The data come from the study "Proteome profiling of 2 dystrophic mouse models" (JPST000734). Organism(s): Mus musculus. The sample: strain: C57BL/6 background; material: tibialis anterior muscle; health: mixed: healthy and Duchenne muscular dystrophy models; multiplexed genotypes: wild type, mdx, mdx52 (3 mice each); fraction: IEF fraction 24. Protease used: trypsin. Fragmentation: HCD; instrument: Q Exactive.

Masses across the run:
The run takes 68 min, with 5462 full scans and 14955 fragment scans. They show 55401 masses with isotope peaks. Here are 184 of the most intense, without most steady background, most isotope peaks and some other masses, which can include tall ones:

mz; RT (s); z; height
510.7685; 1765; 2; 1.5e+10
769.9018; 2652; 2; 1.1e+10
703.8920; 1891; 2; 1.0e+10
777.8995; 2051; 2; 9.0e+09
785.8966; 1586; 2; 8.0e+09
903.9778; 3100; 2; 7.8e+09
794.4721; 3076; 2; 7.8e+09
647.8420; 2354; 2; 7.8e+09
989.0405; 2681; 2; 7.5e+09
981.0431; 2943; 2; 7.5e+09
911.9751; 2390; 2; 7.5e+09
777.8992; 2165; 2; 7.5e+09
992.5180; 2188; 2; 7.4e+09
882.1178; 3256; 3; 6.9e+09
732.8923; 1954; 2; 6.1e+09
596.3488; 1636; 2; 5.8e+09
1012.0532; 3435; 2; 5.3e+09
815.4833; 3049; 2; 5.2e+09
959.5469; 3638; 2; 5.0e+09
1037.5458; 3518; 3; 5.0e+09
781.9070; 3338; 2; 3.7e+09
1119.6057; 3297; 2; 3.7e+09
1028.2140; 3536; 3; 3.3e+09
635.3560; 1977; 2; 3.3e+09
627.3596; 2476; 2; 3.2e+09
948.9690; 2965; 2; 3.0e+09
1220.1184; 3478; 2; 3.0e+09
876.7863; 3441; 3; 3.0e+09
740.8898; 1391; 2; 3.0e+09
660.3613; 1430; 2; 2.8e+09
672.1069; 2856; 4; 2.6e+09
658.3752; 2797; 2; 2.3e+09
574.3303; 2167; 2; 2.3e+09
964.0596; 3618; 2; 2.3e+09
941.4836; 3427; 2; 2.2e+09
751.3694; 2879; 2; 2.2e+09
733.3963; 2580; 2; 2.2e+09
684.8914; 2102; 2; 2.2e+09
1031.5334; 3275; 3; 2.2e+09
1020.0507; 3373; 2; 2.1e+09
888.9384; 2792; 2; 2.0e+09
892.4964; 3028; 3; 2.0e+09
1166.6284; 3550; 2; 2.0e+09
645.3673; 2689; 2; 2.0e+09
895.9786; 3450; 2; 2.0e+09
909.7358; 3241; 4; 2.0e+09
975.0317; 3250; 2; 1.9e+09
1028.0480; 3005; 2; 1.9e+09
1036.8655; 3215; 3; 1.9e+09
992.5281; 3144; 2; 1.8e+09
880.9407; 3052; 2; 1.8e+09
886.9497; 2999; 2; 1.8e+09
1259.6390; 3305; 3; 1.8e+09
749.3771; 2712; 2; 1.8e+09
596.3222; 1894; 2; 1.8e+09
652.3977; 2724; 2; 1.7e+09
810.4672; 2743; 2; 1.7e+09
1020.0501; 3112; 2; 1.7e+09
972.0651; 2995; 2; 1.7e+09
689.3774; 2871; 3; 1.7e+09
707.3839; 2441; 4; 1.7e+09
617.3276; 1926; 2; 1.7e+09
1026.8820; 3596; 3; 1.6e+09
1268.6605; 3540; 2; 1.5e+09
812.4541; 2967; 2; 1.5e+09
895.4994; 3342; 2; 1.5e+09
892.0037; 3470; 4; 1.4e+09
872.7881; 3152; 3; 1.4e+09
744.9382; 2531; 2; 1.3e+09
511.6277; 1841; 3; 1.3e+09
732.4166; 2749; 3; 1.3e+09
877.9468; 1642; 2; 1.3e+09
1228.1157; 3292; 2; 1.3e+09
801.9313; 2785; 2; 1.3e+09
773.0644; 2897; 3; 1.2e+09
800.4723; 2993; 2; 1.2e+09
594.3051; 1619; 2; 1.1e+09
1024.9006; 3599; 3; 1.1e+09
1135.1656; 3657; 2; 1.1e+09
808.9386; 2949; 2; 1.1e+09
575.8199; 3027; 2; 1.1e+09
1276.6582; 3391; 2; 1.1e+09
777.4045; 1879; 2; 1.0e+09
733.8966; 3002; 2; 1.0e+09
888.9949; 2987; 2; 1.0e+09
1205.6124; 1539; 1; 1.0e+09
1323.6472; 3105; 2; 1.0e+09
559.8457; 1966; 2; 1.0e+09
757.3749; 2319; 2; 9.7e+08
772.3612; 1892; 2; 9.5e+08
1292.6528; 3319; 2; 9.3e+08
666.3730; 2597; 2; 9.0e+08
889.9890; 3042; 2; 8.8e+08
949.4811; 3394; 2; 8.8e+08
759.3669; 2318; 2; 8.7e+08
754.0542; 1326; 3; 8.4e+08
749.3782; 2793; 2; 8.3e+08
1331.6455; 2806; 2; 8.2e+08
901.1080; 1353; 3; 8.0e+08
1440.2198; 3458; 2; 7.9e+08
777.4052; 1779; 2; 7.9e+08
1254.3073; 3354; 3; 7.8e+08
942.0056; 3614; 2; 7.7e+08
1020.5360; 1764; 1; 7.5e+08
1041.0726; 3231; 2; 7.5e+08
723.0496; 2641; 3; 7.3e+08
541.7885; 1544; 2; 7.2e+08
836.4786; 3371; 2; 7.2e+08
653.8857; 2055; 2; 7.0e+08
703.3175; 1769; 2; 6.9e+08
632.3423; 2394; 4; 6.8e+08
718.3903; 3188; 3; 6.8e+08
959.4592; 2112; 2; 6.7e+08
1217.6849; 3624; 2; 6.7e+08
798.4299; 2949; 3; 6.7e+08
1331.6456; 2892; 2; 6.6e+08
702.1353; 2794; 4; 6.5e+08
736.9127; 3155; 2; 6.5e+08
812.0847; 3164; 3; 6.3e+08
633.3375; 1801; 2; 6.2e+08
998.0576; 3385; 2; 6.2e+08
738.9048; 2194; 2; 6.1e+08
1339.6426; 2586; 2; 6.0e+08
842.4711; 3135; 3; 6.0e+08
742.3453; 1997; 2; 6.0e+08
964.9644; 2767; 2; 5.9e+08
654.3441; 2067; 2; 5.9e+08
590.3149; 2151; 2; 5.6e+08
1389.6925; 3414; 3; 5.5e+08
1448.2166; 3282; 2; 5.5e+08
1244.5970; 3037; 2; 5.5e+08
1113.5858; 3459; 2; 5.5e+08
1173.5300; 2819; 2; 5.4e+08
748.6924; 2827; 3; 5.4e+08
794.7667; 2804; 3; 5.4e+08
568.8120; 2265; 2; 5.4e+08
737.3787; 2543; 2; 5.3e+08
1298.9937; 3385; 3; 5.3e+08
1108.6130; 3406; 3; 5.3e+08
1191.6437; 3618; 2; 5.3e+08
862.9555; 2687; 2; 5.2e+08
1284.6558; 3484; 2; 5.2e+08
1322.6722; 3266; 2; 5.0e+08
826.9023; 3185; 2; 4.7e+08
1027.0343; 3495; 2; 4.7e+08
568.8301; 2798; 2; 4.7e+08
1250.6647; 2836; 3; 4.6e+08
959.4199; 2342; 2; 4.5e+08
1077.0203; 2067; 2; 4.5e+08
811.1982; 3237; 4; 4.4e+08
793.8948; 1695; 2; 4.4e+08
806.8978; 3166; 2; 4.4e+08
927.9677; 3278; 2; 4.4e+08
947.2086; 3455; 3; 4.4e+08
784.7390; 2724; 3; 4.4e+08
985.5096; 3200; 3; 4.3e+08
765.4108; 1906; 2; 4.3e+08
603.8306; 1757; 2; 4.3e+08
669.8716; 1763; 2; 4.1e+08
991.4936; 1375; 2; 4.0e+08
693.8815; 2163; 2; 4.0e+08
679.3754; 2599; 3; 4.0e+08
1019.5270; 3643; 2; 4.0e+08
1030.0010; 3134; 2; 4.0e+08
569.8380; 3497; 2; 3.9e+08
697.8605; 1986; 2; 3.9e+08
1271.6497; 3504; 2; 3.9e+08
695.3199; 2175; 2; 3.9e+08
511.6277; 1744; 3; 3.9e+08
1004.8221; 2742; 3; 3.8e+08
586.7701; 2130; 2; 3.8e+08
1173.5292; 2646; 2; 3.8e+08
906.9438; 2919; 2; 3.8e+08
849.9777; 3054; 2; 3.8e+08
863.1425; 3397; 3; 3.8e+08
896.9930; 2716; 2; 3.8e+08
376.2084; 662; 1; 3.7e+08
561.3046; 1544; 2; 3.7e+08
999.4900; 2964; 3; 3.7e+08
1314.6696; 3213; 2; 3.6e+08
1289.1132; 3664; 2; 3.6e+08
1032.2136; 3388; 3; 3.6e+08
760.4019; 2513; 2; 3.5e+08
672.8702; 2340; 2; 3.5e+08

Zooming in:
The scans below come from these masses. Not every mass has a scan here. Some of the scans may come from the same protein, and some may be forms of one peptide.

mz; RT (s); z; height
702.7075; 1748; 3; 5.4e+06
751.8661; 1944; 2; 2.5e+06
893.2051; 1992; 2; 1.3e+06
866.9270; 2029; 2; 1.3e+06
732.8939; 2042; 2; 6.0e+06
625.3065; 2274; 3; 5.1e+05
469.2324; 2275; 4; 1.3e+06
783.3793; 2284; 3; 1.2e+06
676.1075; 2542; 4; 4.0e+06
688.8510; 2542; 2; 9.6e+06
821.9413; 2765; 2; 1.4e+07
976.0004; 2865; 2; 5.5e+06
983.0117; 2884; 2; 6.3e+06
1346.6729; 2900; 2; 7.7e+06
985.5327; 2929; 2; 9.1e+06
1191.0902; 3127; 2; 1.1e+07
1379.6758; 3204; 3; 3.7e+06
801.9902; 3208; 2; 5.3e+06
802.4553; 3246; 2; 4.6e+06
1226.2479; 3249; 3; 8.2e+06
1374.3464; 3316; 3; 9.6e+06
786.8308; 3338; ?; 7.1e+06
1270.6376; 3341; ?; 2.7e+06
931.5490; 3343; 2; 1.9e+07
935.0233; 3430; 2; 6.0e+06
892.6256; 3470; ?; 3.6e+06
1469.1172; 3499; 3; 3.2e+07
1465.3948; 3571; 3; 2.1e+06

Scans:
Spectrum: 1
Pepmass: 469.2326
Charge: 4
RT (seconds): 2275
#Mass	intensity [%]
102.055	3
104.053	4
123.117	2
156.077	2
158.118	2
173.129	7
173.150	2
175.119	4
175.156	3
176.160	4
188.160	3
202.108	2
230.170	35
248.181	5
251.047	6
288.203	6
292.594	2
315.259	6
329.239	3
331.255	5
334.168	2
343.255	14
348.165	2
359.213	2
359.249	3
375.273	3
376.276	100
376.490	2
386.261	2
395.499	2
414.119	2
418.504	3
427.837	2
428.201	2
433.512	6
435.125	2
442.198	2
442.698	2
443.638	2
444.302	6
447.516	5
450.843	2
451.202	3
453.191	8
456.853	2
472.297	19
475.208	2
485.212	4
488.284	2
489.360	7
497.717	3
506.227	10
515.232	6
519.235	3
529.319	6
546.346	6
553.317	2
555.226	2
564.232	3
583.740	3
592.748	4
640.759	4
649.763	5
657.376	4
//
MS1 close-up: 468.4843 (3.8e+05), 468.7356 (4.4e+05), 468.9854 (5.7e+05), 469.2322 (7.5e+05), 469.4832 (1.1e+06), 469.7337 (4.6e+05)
Peptide matches:
  (tmt)-LEGQMGEDGNSIK(tmt) with a calcium ion in place of two protons (+37.947 Da); the site is not settled | 0.90
Fragment matches:
mz,ion
376.276,y1+
489.360,y2+
343.255,b1+
472.297,b2+
529.319,b3+
657.376,b4+
359.249,y1-NH3+
315.259,a1+
444.302,a2+
102.055,Imm-E
104.053,Imm-M
230.170,intact tag

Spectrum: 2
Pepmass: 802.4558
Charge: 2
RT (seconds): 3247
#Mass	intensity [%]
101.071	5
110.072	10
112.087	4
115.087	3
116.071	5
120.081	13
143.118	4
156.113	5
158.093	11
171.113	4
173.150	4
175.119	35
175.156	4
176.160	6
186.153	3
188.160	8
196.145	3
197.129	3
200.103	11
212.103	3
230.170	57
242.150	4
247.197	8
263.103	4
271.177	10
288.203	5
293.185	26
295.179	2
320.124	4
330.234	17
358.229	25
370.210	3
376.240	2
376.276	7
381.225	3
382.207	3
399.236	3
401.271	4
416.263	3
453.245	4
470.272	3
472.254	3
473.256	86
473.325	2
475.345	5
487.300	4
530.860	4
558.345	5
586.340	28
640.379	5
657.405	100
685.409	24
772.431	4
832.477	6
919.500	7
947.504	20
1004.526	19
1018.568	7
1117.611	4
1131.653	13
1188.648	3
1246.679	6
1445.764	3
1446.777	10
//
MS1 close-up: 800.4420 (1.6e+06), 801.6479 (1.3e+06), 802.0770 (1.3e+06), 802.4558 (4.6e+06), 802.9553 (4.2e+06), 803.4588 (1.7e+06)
Peptide matches:
  (tmt)-QDIVFDGIAQIR | 0.99
Fragment matches:
mz,ion
175.119,y1+
288.203,y2+
416.263,y3+
487.300,y4+
657.405,y6+
772.431,y7+
919.500,y8+
1018.568,y9+
1131.653,y10+
1246.679,y11+
358.229,b1+
473.256,b2+
586.340,b3+
685.409,b4+
832.477,b5+
947.504,b6+
1004.526,b7+
1117.611,b8+
1188.648,b9+
158.093,y1-NH3+
271.177,y2-NH3+
399.236,y3-NH3+
470.272,y4-NH3+
640.379,y6-NH3+
330.234,a1+
558.345,a3+
143.118,int. GI-CO
171.113,int. GI
200.103,int. AQ
242.150,int. QI
263.103,int. FD
320.124,int. FDG
370.210,int. GIAQ
101.071,Imm-Q
112.087,Imm-R-NH3
120.081,Imm-F
230.170,intact tag

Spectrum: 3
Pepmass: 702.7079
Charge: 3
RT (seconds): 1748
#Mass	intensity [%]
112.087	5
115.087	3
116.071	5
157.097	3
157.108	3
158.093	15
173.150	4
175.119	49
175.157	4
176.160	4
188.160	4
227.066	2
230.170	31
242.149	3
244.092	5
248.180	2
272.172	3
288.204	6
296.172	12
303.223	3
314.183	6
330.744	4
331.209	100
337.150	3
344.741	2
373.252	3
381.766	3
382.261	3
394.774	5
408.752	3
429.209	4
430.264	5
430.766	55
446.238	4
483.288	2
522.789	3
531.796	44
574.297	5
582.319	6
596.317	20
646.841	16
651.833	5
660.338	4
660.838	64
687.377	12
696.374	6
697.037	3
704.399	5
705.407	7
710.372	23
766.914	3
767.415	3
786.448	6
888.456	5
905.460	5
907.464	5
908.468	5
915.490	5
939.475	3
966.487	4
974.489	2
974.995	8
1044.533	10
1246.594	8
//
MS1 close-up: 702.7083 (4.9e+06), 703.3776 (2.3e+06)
Peptide matches:
  (tmt)-TK(tmt)GDSDEEVIQDGVR | 0.99
Fragment matches:
mz,ion
175.119,y1+
331.209,y3+
446.238,y4+
574.297,y5+
687.377,y6+
786.448,y7+
915.490,y8+
1044.533,y9+
1246.594,y11+
344.741,b2++
373.252,b3++
430.766,b4++
531.796,b6++
596.317,b7++
660.838,b8++
710.372,b9++
766.914,b10++
888.456,b12++
157.108,y1-H2O+
158.093,y1-NH3+
314.183,y3-NH3+
429.209,y4-NH3+
522.789,b6-H2O++
651.833,b8-H2O++
303.223,a1+
697.037,p-NH3+++
157.097,int. GV
242.149,int. IQ
244.092,int. QD
112.087,Imm-R-NH3
230.170,intact tag
767.415,b10++ M+1

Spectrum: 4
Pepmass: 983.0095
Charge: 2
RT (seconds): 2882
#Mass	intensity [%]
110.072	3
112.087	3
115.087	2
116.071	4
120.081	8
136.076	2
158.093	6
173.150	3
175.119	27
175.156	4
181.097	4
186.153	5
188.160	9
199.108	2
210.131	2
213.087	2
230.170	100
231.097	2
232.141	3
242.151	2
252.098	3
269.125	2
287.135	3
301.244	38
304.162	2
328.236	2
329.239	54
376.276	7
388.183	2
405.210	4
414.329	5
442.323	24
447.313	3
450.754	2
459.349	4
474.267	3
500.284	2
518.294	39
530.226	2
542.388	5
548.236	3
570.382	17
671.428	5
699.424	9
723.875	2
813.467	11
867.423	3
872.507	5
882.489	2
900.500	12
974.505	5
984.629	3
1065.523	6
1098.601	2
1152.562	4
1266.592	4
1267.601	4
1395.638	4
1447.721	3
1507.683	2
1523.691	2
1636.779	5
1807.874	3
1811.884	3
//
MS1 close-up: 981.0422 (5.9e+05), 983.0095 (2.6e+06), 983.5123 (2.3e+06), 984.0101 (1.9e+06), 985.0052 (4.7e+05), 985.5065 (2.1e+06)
Peptide matches:
  (tmt)-VLQENSPTFSDLTER | 0.99
Fragment matches:
mz,ion
175.119,y1+
304.162,y2+
405.210,y3+
518.294,y4+
867.423,y7+
1065.523,y9+
1152.562,y10+
1266.592,y11+
1395.638,y12+
1523.691,y13+
1636.779,y14+
329.239,b1+
442.323,b2+
570.382,b3+
699.424,b4+
813.467,b5+
900.500,b6+
1098.601,b8+
1447.721,b11+
158.093,y1-NH3+
287.135,y2-NH3+
388.183,y3-NH3+
500.284,y4-H2O+
882.489,b6-H2O+
301.244,a1+
414.329,a2+
542.388,a3+
671.428,a4+
872.507,a6+
974.505,p-NH3++
181.097,int. PT-H2O
199.108,int. PT
213.087,int. TE-H2O
231.097,int. TE
242.151,int. LQ
548.236,int. PTFSD
112.087,Imm-R-NH3
120.081,Imm-F
230.170,intact tag
1267.601,y11+ M+1

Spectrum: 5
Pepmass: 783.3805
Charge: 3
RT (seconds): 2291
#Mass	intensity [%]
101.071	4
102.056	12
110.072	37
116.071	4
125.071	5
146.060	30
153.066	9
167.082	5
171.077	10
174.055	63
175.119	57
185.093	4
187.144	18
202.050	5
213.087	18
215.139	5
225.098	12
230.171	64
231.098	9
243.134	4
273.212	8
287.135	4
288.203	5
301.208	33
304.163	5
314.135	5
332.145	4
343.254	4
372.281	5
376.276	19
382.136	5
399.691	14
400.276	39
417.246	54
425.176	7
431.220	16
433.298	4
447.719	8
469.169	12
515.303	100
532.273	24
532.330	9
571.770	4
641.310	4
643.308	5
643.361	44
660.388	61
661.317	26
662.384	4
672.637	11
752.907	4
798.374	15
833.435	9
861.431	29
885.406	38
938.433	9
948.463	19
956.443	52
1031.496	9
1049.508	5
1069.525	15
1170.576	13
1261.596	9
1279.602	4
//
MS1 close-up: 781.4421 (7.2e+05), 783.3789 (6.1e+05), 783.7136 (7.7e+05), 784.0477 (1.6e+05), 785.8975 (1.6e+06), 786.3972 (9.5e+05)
Peptide matches:
  (tmt)-AVDQW(diox)STETIASHEDIER | 0.90
Fragment matches:
mz,ion
175.119,y1+
304.163,y2+
417.246,y3+
532.273,y4+
661.317,y5+
798.374,y6+
399.691,y6++
885.406,y7+
956.443,y8+
1069.525,y9+
1170.576,y10+
301.208,b1+
400.276,b2+
515.303,b3+
643.361,b4+
861.431,b5+
948.463,b6+
1049.508,b7+
1279.602,b9+
287.135,y2-NH3+
643.308,y5-H2O+
938.433,y8-H2O+
641.310,y11-H2O++
1031.496,b7-H2O+
1261.596,b9-H2O+
273.212,a1+
372.281,a2+
833.435,a5+
187.144,int. TI-CO
213.087,int. TE-H2O
215.139,int. TI
225.098,int. SH
231.098,int. TE
243.134,int. IE
314.135,int. TET-H2O
332.145,int. TET
382.136,int. HED
425.176,int. ASHE
469.169,int. SHED
101.071,Imm-Q
102.056,Imm-E
110.072,Imm-H
230.171,intact tag

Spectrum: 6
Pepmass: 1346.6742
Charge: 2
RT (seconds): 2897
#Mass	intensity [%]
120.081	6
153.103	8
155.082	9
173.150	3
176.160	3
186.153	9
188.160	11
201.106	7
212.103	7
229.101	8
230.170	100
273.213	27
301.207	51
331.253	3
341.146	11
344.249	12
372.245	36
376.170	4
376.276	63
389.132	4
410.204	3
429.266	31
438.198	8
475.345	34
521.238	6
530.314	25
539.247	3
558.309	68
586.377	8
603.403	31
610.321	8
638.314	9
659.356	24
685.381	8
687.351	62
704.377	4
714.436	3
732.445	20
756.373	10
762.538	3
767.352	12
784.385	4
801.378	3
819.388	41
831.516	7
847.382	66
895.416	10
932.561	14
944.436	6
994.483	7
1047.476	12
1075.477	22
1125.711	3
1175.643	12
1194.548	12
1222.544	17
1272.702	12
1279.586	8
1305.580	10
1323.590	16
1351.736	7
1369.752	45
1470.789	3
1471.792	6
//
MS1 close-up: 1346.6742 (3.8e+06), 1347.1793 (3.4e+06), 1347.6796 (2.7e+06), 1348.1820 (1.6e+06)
Peptide matches:
  (tmt)-AAGEEC(cam)PMFTPPGGETVEQVK(tmt) | 0.99
Fragment matches:
mz,ion
376.276,y1+
475.345,y2+
603.403,y3+
732.445,y4+
831.516,y5+
932.561,y6+
1175.643,y9+
1272.702,y10+
1369.752,y11+
685.381,y11++
1470.789,y12+
301.207,b1+
372.245,b2+
429.266,b3+
558.309,b4+
687.351,b5+
847.382,b6+
944.436,b7+
1075.477,b8+
1222.544,b9+
1323.590,b10+
586.377,y3-NH3+
714.436,y4-H2O+
1351.736,y11-H2O+
1305.580,b10-H2O+
273.213,a1+
344.249,a2+
530.314,a4+
659.356,a5+
819.388,a6+
1047.476,a8+
1194.548,a9+
155.082,int. PG
201.106,int. PM-CO
212.103,int. PGG
229.101,int. PM
341.146,int. PGGE
376.170,int. PMF
389.132,int. C(cam)PM
438.198,int. PPGGE
539.247,int. PPGGET
120.081,Imm-F
230.170,intact tag

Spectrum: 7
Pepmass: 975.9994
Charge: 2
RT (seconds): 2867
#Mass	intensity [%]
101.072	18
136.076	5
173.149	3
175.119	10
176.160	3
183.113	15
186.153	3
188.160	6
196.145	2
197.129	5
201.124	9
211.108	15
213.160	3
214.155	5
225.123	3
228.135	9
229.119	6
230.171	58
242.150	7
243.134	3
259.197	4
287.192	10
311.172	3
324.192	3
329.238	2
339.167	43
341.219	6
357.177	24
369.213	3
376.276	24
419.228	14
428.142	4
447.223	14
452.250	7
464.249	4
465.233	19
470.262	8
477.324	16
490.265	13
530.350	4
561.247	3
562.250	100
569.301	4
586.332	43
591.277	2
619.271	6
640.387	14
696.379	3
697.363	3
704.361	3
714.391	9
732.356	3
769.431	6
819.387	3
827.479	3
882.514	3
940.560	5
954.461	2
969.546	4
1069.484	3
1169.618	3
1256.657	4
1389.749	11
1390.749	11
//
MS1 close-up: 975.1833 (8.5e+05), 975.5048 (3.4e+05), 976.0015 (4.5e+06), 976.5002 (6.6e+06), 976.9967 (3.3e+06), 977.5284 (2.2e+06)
Peptide matches:
  (tmt)-GC(cam)N(deam)GLSYSLEYTK(tmt) | 0.99
Fragment matches:
mz,ion
376.276,y1+
477.324,y2+
640.387,y3+
769.431,y4+
882.514,y5+
969.546,y6+
1389.749,y10+
287.192,b1+
447.223,b2+
562.250,b3+
619.271,b4+
732.356,b5+
819.387,b6+
1069.484,b8+
259.197,a1+
419.228,a2+
591.277,a4+
704.361,a5+
136.076,Imm-Y
230.171,intact tag
1390.749,y10+ M+1

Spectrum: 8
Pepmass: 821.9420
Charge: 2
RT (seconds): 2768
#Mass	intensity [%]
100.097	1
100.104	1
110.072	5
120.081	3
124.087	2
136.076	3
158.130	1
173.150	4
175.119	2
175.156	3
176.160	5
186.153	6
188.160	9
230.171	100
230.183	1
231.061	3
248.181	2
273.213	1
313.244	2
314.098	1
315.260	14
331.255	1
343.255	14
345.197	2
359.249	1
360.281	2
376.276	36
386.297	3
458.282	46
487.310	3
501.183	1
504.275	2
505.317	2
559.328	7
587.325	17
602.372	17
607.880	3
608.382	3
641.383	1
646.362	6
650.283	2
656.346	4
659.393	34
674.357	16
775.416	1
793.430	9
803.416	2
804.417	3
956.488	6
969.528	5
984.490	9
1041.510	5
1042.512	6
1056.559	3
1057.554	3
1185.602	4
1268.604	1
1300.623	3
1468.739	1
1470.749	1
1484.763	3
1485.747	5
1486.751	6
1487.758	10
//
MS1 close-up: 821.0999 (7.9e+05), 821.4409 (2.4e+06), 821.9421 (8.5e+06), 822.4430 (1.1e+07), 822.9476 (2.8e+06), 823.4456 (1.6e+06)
Peptide matches:
  (tmt)-LDESFYGPEK(tmt) | 0.99
Fragment matches:
mz,ion
376.276,y1+
505.317,y2+
602.372,y3+
659.393,y4+
969.528,y6+
1056.559,y7+
1185.602,y8+
1300.623,y9+
343.255,b1+
458.282,b2+
587.325,b3+
674.357,b4+
984.490,b6+
1041.510,b7+
359.249,y1-NH3+
487.310,y2-H2O+
641.383,y4-H2O+
656.346,b4-H2O+
803.416,b5-H2O+
315.260,a1+
559.328,a3+
646.362,a4+
956.488,a6+
120.081,Imm-F
136.076,Imm-Y
230.171,intact tag
1042.512,b7+ M+1
1057.554,y7+ M+1

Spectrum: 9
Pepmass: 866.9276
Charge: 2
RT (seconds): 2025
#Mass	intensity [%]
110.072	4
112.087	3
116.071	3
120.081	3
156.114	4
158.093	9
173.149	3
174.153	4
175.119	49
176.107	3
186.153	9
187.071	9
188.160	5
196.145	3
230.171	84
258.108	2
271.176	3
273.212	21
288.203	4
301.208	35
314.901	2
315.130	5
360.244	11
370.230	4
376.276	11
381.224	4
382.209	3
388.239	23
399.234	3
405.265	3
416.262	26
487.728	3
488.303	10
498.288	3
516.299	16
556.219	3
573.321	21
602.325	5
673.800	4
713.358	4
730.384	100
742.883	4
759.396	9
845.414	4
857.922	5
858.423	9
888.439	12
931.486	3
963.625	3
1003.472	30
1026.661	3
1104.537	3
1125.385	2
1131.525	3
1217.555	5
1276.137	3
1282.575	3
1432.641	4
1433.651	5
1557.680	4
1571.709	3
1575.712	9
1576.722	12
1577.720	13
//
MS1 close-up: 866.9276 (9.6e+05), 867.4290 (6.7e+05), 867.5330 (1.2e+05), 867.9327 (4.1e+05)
Peptide matches:
  (tmt)-ASQGWEDGAGEQLR | 0.99
Fragment matches:
mz,ion
175.119,y1+
288.203,y2+
416.262,y3+
602.325,y5+
730.384,y7+
845.414,y8+
487.728,y9++
1217.555,y11+
1432.641,y13+
301.208,b1+
388.239,b2+
516.299,b3+
573.321,b4+
759.396,b5+
888.439,b6+
1003.472,b7+
1131.525,b9+
158.093,y1-NH3+
271.176,y2-NH3+
399.234,y3-NH3+
713.358,y7-NH3+
370.230,b2-H2O+
498.288,b3-H2O+
273.212,a1+
360.244,a2+
488.303,a3+
857.922,p-H2O++
858.423,p-NH3++
187.071,int. GE
258.108,int. EQ
315.130,int. GEQ
112.087,Imm-R-NH3
230.171,intact tag
1433.651,y13+ M+1

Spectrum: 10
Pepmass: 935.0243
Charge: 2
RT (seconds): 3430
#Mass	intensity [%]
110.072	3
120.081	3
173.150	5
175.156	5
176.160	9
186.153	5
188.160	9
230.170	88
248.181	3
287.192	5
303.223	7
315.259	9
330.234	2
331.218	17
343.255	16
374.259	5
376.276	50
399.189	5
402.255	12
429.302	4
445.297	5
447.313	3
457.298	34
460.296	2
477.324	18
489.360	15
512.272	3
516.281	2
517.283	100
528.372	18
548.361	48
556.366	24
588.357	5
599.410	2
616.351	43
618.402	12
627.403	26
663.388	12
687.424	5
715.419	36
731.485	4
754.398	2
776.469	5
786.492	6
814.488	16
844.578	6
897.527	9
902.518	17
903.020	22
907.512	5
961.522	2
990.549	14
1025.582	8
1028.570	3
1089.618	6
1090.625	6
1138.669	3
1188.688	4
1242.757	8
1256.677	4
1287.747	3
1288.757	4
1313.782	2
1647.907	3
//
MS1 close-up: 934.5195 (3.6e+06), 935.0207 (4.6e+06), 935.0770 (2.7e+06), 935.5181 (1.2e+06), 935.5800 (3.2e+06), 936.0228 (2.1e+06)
Peptide matches:
  (tmt)-TADVVVM(ox)MLDATK(tmt) via the M+1 peak | 0.99
Fragment matches:
mz,ion
376.276,y1+
477.324,y2+
548.361,y3+
663.388,y4+
776.469,y5+
907.512,y6+
331.218,b1+
402.255,b2+
517.283,b3+
616.351,b4+
715.419,b5+
814.488,b6+
961.522,b7+
460.296,y2-NH3+
990.549,y7-CH4SO+
1089.618,y8-CH4SO+
1188.688,y9-CH4SO+
1287.747,y10-CH4SO+
897.527,b7-CH4SO+
1028.570,b8-CH4SO+
1256.677,b10-CH4SO+
303.223,a1+
374.259,a2+
588.357,a4+
687.424,a5+
786.492,a6+
902.518,p-CH4SO++
230.170,intact tag
903.020,p-CH4SO++ M+1
1090.625,y8-CH4SO+ M+1
1288.757,y10-CH4SO+ M+1

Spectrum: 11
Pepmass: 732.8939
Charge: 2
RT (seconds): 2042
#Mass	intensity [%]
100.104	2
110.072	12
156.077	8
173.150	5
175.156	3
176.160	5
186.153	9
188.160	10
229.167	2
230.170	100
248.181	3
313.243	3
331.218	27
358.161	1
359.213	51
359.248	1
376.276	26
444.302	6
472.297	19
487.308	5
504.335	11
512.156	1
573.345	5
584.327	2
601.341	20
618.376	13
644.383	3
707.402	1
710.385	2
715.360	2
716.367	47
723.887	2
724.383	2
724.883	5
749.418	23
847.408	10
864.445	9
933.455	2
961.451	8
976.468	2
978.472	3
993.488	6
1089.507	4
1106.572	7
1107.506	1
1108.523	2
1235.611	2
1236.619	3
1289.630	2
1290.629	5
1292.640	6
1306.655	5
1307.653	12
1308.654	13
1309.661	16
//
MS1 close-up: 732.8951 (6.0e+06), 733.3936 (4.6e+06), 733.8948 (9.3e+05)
Peptide matches:
  (tmt)-ELEDMNQK(tmt) | 0.99
Fragment matches:
mz,ion
376.276,y1+
504.335,y2+
618.376,y3+
749.418,y4+
864.445,y5+
993.488,y6+
1106.572,y7+
359.213,b1+
472.297,b2+
601.341,b3+
716.367,b4+
847.408,b5+
961.451,b6+
1089.507,b7+
359.248,y1-NH3+
487.308,y2-NH3+
976.468,y6-NH3+
331.218,a1+
444.302,a2+
573.345,a3+
933.455,a6+
723.887,p-H2O++
724.383,p-NH3++
358.161,int. LED
230.170,intact tag

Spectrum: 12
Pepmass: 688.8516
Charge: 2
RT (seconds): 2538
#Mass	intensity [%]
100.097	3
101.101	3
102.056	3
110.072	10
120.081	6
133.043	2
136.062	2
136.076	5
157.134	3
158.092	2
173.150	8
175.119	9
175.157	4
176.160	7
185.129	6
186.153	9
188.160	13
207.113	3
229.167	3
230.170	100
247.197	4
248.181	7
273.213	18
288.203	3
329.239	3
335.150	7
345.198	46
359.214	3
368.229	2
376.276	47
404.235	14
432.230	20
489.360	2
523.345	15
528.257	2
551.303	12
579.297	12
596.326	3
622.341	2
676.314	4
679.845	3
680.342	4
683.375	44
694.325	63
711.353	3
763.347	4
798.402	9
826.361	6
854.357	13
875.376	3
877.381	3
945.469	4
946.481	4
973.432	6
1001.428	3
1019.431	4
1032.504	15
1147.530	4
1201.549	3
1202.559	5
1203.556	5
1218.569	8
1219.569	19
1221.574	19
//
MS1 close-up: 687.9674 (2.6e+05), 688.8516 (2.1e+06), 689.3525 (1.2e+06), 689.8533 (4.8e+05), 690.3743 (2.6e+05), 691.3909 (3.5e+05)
Peptide matches:
  (tmt)-N(deam)SFDC(cam)FK(tmt) | 0.99
Fragment matches:
mz,ion
376.276,y1+
523.345,y2+
683.375,y3+
798.402,y4+
945.469,y5+
1032.504,y6+
345.198,b1+
432.230,b2+
579.297,b3+
694.325,b4+
854.357,b5+
1001.428,b6+
676.314,b4-H2O+
404.235,a2+
551.303,a3+
826.361,a5+
973.432,a6+
679.845,p-H2O++
680.342,p-NH3++
120.081,Imm-F
133.043,Imm-C(cam)
230.170,intact tag

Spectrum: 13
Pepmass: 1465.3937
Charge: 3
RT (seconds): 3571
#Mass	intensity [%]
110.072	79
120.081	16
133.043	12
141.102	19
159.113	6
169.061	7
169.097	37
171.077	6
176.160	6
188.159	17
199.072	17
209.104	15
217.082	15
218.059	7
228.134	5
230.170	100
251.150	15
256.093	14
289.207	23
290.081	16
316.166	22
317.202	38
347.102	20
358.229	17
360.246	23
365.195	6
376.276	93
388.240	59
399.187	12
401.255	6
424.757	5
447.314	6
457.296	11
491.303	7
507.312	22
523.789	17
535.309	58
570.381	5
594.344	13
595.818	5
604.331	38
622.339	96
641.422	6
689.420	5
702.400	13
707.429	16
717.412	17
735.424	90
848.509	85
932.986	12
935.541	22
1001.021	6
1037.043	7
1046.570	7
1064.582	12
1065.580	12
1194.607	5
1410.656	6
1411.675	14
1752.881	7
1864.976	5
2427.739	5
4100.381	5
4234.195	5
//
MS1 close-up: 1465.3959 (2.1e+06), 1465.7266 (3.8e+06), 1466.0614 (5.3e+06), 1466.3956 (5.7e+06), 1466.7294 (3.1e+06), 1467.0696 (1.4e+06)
Peptide matches:
  (tmt)-SAFSIISEGC(cam)EILNIHAPAFIPSVDQEESEQM(ox)QDK(tmt) | 0.90
Fragment matches:
mz,ion
376.276,y1+
491.303,y2+
317.202,b1+
388.240,b2+
535.309,b3+
622.339,b4+
735.424,b5+
848.509,b6+
935.541,b7+
1064.582,b8+
1001.021,b16++
702.400,y4-CH4SO+
604.331,b4-H2O+
717.412,b5-H2O+
1046.570,b8-H2O+
289.207,a1+
360.246,a2+
507.312,a3+
594.344,a4+
707.429,a5+
141.102,int. AP-CO
169.097,int. AP
199.072,int. SE-H2O
209.104,int. HA
217.082,int. SE
218.059,int. GC(cam)
228.134,int. LN
251.150,int. IH
290.081,int. C(cam)E
316.166,int. PAF
347.102,int. EGC(cam)
365.195,int. NIH
399.187,int. PSVD
110.072,Imm-H
120.081,Imm-F
133.043,Imm-C(cam)
230.170,intact tag
1065.580,b8+ M+1

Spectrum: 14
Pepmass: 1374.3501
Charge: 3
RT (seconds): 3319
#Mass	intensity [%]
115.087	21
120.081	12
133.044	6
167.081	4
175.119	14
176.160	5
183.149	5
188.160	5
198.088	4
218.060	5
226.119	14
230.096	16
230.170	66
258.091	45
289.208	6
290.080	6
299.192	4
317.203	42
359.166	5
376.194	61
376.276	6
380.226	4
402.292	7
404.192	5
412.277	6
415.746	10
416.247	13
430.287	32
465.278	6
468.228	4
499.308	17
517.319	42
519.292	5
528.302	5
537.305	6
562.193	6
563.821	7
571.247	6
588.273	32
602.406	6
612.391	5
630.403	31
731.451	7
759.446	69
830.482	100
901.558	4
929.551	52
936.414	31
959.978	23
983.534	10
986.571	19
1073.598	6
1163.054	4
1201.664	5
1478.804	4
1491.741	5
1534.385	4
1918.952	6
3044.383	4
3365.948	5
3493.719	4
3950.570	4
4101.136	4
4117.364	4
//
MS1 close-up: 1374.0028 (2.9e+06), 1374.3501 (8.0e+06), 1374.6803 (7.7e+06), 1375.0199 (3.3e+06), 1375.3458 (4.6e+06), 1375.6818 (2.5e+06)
Peptide matches:
  (tmt)-SISLEAVGSAGC(cam)EMLPC(cam)PIPQVGK(tmt)EDNSFPDNSR via the M+1 peak | 0.90
Fragment matches:
mz,ion
175.119,y1+
376.194,y3+
588.273,y5+
936.414,y8+
1918.952,y15+
959.978,y15++
317.203,b1+
430.287,b2+
517.319,b3+
630.403,b4+
759.446,b5+
830.482,b6+
929.551,b7+
986.571,b8+
1073.598,b9+
1201.664,b11+
359.166,y3-NH3+
571.247,y5-NH3+
412.277,b2-H2O+
499.308,b3-H2O+
612.391,b4-H2O+
289.208,a1+
402.292,a2+
602.406,a4+
731.451,a5+
901.558,a7+
218.060,int. GC(cam)
226.119,int. PQ
230.096,int. PC(cam)-CO
258.091,int. PC(cam)
290.080,int. C(cam)E
468.228,int. LPC(cam)P
120.081,Imm-F
133.044,Imm-C(cam)
230.170,intact tag

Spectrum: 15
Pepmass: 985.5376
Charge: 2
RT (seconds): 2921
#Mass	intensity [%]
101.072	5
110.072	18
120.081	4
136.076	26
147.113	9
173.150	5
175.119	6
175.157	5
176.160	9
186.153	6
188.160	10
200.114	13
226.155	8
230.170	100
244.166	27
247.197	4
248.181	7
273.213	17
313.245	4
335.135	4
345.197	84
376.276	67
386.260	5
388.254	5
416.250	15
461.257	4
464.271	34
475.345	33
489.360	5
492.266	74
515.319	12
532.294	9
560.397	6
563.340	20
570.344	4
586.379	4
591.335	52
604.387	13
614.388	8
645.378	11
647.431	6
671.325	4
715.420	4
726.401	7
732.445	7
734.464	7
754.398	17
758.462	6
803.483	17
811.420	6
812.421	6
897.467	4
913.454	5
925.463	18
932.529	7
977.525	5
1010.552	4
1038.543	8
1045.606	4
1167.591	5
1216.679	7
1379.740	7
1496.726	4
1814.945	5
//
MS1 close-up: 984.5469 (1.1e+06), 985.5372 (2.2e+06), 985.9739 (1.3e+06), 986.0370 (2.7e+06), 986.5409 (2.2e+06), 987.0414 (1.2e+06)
Peptide matches:
  (tmt)-DFVYGNLEAQEVK(tmt) | 0.99
Fragment matches:
mz,ion
376.276,y1+
475.345,y2+
604.387,y3+
732.445,y4+
803.483,y5+
932.529,y6+
1045.606,y7+
1216.679,y9+
1379.740,y10+
345.197,b1+
492.266,b2+
591.335,b3+
754.398,b4+
811.420,b5+
925.463,b6+
1038.543,b7+
1167.591,b8+
586.379,y3-H2O+
715.420,y4-NH3+
464.271,a2+
563.340,a3+
726.401,a4+
897.467,a6+
1010.552,a7+
335.135,int. YGN
101.072,Imm-Q
120.081,Imm-F
136.076,Imm-Y
230.170,intact tag
812.421,b5+ M+1

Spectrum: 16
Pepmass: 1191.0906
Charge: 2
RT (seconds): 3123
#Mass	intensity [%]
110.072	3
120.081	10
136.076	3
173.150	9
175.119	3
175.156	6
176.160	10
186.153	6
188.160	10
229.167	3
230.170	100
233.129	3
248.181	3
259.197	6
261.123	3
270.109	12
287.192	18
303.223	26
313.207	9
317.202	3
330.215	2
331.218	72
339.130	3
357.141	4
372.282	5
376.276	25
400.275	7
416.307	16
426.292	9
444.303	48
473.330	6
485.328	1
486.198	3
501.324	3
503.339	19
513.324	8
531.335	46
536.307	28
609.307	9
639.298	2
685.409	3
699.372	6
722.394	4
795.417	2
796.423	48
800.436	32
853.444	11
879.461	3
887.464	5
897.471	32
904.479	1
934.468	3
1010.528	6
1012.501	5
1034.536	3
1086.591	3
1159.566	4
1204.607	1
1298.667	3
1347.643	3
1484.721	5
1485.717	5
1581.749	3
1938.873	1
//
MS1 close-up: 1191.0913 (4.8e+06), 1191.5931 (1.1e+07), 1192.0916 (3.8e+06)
Peptide matches:
  (tmt)-TLSPGDSFSTFDTPYC(cam)K(tmt) | 0.99
Fragment matches:
mz,ion
376.276,y1+
536.307,y2+
699.372,y3+
796.423,y4+
897.471,y5+
1012.501,y6+
1159.566,y7+
1347.643,y9+
1581.749,y11+
331.218,b1+
444.303,b2+
531.335,b3+
685.409,b5+
800.436,b6+
887.464,b7+
1034.536,b8+
1484.721,b12+
879.461,y5-H2O+
426.292,b2-H2O+
513.324,b3-H2O+
1204.607,b10-H2O+
303.223,a1+
416.307,a2+
503.339,a3+
233.129,int. PY-CO
261.123,int. PY
270.109,int. PGD
357.141,int. SPGD
120.081,Imm-F
136.076,Imm-Y
230.170,intact tag
1485.717,b12+ M+1

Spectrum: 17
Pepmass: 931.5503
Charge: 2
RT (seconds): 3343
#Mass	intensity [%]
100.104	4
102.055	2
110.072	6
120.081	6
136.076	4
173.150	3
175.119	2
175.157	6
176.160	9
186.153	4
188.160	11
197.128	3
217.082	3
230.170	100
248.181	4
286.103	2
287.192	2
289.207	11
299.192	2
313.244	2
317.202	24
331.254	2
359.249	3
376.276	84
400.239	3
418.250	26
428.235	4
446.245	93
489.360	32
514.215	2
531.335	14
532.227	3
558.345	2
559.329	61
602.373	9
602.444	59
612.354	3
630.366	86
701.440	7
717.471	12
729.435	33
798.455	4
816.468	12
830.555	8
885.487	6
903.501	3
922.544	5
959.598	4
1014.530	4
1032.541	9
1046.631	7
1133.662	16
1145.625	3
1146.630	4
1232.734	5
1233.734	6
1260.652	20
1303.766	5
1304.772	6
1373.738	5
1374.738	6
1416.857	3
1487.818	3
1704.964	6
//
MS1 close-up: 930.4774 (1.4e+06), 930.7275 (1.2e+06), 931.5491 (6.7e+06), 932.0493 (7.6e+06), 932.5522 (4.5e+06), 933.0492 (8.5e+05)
Peptide matches:
  (tmt)-SELAVSSELDLLK(tmt) | 0.99
Fragment matches:
mz,ion
376.276,y1+
489.360,y2+
602.444,y3+
717.471,y4+
830.555,y5+
959.598,y6+
1046.631,y7+
1133.662,y8+
1232.734,y9+
1303.766,y10+
1416.857,y11+
317.202,b1+
446.245,b2+
559.329,b3+
630.366,b4+
729.435,b5+
816.468,b6+
903.501,b7+
1032.541,b8+
1145.625,b9+
1260.652,b10+
1373.738,b11+
359.249,y1-NH3+
428.235,b2-H2O+
612.354,b4-H2O+
798.455,b6-H2O+
885.487,b7-H2O+
1014.530,b8-H2O+
289.207,a1+
418.250,a2+
531.335,a3+
602.373,a4+
701.440,a5+
922.544,p-H2O++
217.082,int. SE
102.055,Imm-E
230.170,intact tag
1146.630,b9+ M+1
1233.734,y9+ M+1
1304.772,y10+ M+1
1374.738,b11+ M+1

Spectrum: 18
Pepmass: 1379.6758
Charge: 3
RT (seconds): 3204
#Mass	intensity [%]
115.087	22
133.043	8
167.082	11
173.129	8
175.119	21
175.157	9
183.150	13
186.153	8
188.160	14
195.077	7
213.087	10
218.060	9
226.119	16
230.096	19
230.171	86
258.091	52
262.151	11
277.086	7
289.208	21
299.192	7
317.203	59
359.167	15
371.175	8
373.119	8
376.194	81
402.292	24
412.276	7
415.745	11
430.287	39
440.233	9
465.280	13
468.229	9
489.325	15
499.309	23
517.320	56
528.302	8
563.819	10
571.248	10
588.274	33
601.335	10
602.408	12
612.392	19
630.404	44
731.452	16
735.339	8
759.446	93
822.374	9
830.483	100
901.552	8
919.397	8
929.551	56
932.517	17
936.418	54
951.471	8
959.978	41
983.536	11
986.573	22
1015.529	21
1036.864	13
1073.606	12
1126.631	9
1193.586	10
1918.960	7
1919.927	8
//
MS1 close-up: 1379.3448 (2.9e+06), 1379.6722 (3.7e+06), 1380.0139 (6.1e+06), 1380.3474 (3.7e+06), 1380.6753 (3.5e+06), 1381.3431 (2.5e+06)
Peptide matches:
  (tmt)-SISLEAVGSAGC(cam)EM(ox)LPC(cam)PIPQVGK(tmt)EDNSFPDNSR via the M+1 peak | 0.95
Fragment matches:
mz,ion
175.119,y1+
262.151,y2+
376.194,y3+
588.274,y5+
735.339,y6+
822.374,y7+
936.418,y8+
1918.960,y15+
959.978,y15++
1193.586,y19++
317.203,b1+
430.287,b2+
517.320,b3+
630.404,b4+
759.446,b5+
830.483,b6+
929.551,b7+
986.573,b8+
1073.606,b9+
359.167,y3-NH3+
571.248,y5-NH3+
919.397,y8-NH3+
951.471,y15-NH3++
412.276,b2-H2O+
499.309,b3-H2O+
612.392,b4-H2O+
1126.631,b10-H2O+
289.208,a1+
402.292,a2+
489.325,a3+
602.408,a4+
731.452,a5+
901.552,a7+
213.087,int. PD
218.060,int. GC(cam)
226.119,int. PQ
230.096,int. PC(cam)-CO
258.091,int. PC(cam)
277.086,int. EM(ox)
371.175,int. LPC(cam)
468.229,int. LPC(cam)P
133.043,Imm-C(cam)
230.171,intact tag

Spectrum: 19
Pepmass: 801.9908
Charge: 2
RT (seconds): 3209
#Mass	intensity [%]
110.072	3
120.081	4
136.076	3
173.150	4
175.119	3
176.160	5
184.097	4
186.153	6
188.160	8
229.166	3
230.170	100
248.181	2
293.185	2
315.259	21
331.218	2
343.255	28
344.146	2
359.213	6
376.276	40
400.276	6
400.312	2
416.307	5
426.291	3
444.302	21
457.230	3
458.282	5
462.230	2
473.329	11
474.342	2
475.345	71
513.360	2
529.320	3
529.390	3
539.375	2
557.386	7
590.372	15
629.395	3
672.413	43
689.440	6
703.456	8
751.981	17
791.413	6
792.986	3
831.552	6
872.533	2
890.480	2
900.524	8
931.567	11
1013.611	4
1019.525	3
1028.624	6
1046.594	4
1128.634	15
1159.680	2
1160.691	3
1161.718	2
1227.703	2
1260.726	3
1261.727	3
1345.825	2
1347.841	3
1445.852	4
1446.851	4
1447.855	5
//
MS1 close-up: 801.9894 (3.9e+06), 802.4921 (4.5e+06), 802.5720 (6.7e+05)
Peptide matches:
  (tmt)-LTLDK(succ)LDVK(tmt) | 0.90
Fragment matches:
mz,ion
376.276,y1+
475.345,y2+
590.372,y3+
703.456,y4+
931.567,y5+
1046.594,y6+
1159.680,y7+
1260.726,y8+
343.255,b1+
444.302,b2+
557.386,b3+
672.413,b4+
900.524,b5+
1013.611,b6+
1128.634,b7+
1227.703,b8+
426.291,b2-H2O+
539.375,b3-H2O+
315.259,a1+
416.307,a2+
529.390,a3+
872.533,a5+
792.986,p-H2O++
344.146,int. DK(succ)
457.230,int. LDK(succ)
230.170,intact tag
1160.691,y7+ M+1
1261.727,y8+ M+1

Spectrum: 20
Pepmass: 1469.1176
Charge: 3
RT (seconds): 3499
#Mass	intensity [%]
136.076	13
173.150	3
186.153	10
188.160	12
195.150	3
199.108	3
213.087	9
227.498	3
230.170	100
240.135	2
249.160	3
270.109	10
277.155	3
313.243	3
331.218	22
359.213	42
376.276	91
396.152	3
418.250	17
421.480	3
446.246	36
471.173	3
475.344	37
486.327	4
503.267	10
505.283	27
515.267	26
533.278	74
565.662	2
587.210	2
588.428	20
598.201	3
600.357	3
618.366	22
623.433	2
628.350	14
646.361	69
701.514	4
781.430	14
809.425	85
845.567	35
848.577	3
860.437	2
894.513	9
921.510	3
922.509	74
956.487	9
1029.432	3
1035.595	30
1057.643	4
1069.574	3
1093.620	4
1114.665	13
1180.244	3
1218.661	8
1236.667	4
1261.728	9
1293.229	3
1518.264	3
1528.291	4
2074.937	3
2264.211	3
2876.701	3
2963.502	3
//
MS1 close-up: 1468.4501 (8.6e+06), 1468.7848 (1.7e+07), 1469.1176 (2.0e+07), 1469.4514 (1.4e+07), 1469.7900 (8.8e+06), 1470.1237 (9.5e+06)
Peptide matches:
  (tmt)-ESSIYLIGGSIPEEDAGK(tmt)LYN(deam)TC(cam)SVFGPDGSLLVK(tmt) via the M+1 peak | 0.50
  (tmt)-ESSIYLIGGSIPEEDAGK(tmt)LYNTC(cam)SVFGPDGSLLVK(tmt) via the M+2 peak | 0.40
Fragment matches under the best match:
mz,ion
376.276,y1+
475.344,y2+
588.428,y3+
701.514,y4+
845.567,y6+
1057.643,y8+
1114.665,y9+
1261.728,y10+
1528.291,y24++
359.213,b1+
446.246,b2+
533.278,b3+
646.361,b4+
809.425,b5+
922.509,b6+
1035.595,b7+
1236.667,b10+
515.267,b3-H2O+
628.350,b4-H2O+
1218.661,b10-H2O+
331.218,a1+
418.250,a2+
505.283,a3+
618.366,a4+
781.430,a5+
894.513,a6+
213.087,int. PD
249.160,int. IY-CO
270.109,int. GPD
277.155,int. IY
471.173,int. PEED
486.327,int. AGK(tmt)
136.076,Imm-Y
230.170,intact tag

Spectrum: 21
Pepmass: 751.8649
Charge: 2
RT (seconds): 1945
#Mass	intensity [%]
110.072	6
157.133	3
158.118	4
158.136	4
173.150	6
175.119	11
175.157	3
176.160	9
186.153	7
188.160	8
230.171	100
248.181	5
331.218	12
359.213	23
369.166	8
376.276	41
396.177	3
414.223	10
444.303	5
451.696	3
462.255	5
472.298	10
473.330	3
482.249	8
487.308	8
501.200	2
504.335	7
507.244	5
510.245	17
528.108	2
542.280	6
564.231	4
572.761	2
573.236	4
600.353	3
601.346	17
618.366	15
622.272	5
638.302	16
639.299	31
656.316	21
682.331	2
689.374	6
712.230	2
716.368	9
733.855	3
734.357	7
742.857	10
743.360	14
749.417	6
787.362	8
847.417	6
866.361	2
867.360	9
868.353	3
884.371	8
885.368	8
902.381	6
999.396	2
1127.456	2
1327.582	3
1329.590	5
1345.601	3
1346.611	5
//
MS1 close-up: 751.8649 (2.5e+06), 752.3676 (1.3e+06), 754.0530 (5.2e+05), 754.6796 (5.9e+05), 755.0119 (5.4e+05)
Peptide matches: not identified

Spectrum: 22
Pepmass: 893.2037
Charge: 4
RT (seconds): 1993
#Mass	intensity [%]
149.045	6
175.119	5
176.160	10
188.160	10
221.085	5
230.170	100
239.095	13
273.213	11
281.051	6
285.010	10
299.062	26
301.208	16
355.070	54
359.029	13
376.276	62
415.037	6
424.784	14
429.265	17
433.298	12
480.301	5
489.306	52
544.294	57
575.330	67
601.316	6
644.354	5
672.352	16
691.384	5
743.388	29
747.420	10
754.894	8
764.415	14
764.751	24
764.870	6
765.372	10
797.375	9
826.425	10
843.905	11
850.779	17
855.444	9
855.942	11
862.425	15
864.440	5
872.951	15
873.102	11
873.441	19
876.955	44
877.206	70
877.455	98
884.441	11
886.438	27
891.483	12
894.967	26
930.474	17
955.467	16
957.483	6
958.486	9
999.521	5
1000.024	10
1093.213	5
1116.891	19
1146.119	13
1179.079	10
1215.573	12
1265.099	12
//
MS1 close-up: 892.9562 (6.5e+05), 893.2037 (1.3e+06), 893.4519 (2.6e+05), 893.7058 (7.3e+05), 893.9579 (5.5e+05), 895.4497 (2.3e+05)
Peptide matches:
  (tmt)-AQDGAAM(ox)EMQPLK(tmt)SEEGGDGDEK(tmt)DK(tmt) via the M+1 peak | 0.55
  (tmt)-AQDGAAMEM(ox)QPLK(tmt)SEEGGDGDEK(tmt)DK(tmt) via the M+1 peak | 0.40
Fragment matches under the best match:
mz,ion
376.276,y1+
424.784,y3++
489.306,y4++
575.330,y6++
862.425,y12++
1146.119,y15++
764.415,y15+++
850.779,y17+++
301.208,b1+
429.265,b2+
544.294,b3+
601.316,b4+
672.352,b5+
743.388,b6+
480.301,y4-H2O++
826.425,b7-CH4SO+
955.467,b8-CH4SO+
958.486,b14-NH3++
273.213,a1+
644.354,a5+
876.955,p-CH4SO++++
230.170,intact tag
764.751,y15+++ M+1
877.206,p-CH4SO++++ M+1
877.455,p-CH4SO++++ M+2

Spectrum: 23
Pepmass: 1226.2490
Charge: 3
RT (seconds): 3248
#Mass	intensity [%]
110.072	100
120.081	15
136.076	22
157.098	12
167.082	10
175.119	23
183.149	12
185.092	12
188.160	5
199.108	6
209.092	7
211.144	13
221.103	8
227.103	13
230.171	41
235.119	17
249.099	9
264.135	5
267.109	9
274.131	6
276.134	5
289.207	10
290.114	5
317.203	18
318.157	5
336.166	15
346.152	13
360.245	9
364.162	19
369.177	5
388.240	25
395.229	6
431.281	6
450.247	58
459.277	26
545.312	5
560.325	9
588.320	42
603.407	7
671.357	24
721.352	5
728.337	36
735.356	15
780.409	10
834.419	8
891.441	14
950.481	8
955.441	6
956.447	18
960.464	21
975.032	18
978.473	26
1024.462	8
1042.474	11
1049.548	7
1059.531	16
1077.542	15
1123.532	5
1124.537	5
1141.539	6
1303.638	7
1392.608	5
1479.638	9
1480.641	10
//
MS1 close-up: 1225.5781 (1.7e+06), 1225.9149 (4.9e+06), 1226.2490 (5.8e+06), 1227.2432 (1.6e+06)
Peptide matches:
  (tmt)-SAAEM(ox)YGSVPEHPSPSPLLSSSFDLDYDFQR via the M+2 peak | 0.90
Fragment matches:
mz,ion
175.119,y1+
450.247,y3+
728.337,y5+
956.447,y7+
1392.608,y11+
1479.638,y12+
317.203,b1+
388.240,b2+
459.277,b3+
588.320,b4+
735.356,b5+
955.441,b7+
1042.474,b8+
1141.539,b9+
671.357,b5-CH4SO+
834.419,b6-CH4SO+
891.441,b7-CH4SO+
978.473,b8-CH4SO+
1024.462,b8-H2O+
1077.542,b9-CH4SO+
1123.532,b9-H2O+
1303.638,b11-CH4SO+
289.207,a1+
360.245,a2+
431.281,a3+
560.325,a4+
157.098,int. PS-CO
167.082,int. PS-H2O
183.149,int. PL-CO
185.092,int. PS
199.108,int. PE-CO
209.092,int. PE-H2O
211.144,int. PL
227.103,int. PE
235.119,int. HP
249.099,int. EH-H2O
267.109,int. EH
276.134,int. FQ
346.152,int. PEH-H2O
364.162,int. PEH
369.177,int. PSPS
395.229,int. PSPL
110.072,Imm-H
120.081,Imm-F
136.076,Imm-Y
230.171,intact tag
1124.537,b9-H2O+ M+1
1480.641,y12+ M+1

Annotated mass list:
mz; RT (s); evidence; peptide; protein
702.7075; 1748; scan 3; (tmt)-TK(tmt)GDSDEEVIQDGVR; Isca1
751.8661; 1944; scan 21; unknown; -
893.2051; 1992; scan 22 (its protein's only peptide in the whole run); (tmt)-AQDGAAM(ox)EMQPLK(tmt)SEEGGDGDEK(tmt)DK(tmt) via the M+1 peak (site uncertain); Atp2b1 (rests on one peptide)
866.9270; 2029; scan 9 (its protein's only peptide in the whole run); (tmt)-ASQGWEDGAGEQLR; Ccdc9 (rests on one peptide)
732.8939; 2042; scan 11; (tmt)-ELEDMNQK(tmt); Tnni2
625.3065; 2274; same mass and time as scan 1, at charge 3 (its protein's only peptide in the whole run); (tmt)-LEGQMGEDGNSIK(tmt) with a calcium ion in place of two protons (+37.947 Da); the site is not settled; Ncam1 (rests on one peptide)
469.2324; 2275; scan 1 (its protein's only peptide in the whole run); (tmt)-LEGQMGEDGNSIK(tmt) and a calcium ion in place of two protons (+37.947 Da), position not fixed by the fragments; Ncam1 (rests on one peptide)
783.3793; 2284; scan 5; (tmt)-AVDQW(diox)STETIASHEDIER; Lgals3bp
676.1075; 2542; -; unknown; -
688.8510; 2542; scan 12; (tmt)-N(deam)SFDC(cam)FK(tmt); Slc25a12 (or a close relative)
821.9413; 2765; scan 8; (tmt)-LDESFYGPEK(tmt); Cmya5
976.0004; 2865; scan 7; (tmt)-GC(cam)N(deam)GLSYSLEYTK(tmt); Isca1
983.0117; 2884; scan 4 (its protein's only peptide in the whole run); (tmt)-VLQENSPTFSDLTER; Mypn (rests on one peptide)
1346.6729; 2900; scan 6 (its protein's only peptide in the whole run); (tmt)-AAGEEC(cam)PMFTPPGGETVEQVK(tmt); Tigar (rests on one peptide)
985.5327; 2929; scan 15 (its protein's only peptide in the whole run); (tmt)-DFVYGNLEAQEVK(tmt); Fbxo40 (rests on one peptide)
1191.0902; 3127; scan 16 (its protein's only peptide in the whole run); (tmt)-TLSPGDSFSTFDTPYC(cam)K(tmt); Nit2 (rests on one peptide)
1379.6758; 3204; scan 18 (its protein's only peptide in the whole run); (tmt)-SISLEAVGSAGC(cam)EM(ox)LPC(cam)PIPQVGK(tmt)EDNSFPDNSR via the M+1 peak; Map4 (rests on one peptide)
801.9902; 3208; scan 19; (tmt)-LTLDK(succ)LDVK(tmt); Pgk1
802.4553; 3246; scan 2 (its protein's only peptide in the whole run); (tmt)-QDIVFDGIAQIR; Mmp2 (rests on one peptide)
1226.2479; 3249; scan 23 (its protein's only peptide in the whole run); (tmt)-SAAEM(ox)YGSVPEHPSPSPLLSSSFDLDYDFQR via the M+2 peak; Hnrnpc (rests on one peptide)
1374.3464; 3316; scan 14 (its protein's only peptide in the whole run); (tmt)-SISLEAVGSAGC(cam)EMLPC(cam)PIPQVGK(tmt)EDNSFPDNSR via the M+1 peak; Map4 (rests on one peptide)
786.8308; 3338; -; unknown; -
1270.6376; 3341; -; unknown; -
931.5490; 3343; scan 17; (tmt)-SELAVSSELDLLK(tmt); Lgals3bp
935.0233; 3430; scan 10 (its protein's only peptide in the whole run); (tmt)-TADVVVM(ox)MLDATK(tmt) via the M+1 peak; Drg2 (rests on one peptide)
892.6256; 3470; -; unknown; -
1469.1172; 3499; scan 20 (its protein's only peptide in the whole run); (tmt)-ESSIYLIGGSIPEEDAGK(tmt)LYN(deam)TC(cam)SVFGPDGSLLVK(tmt) via the M+1 peak (uncertain); Nit2 (rests on one peptide)
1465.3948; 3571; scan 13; (tmt)-SAFSIISEGC(cam)EILNIHAPAFIPSVDQEESEQM(ox)QDK(tmt); Cmya5

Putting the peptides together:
- Scans 3 and 7: 2 peptides of Iron-sulfur cluster assembly 1 homolog, mitochondrial (Isca1, Q9D924). These scans cover residues 56-83 of its 129 residues.
- Scans 5 and 17: 2 peptides of Galectin-3-binding protein (Lgals3bp, Q07797). These scans cover residues 311-341 of its 577 residues.
- Scans 8 and 13: 2 peptides of Cardiomyopathy-associated protein 5 (Cmya5, E9QLJ0). These scans cover residues 2555-2589 and 2722-2731 of its 3676 residues.
- Scans 16 and 20: 2 peptides of Omega-amidase NIT2 (Nit2, Q9JHW2). These scans cover residues 75-109 and 131-147 of its 276 residues.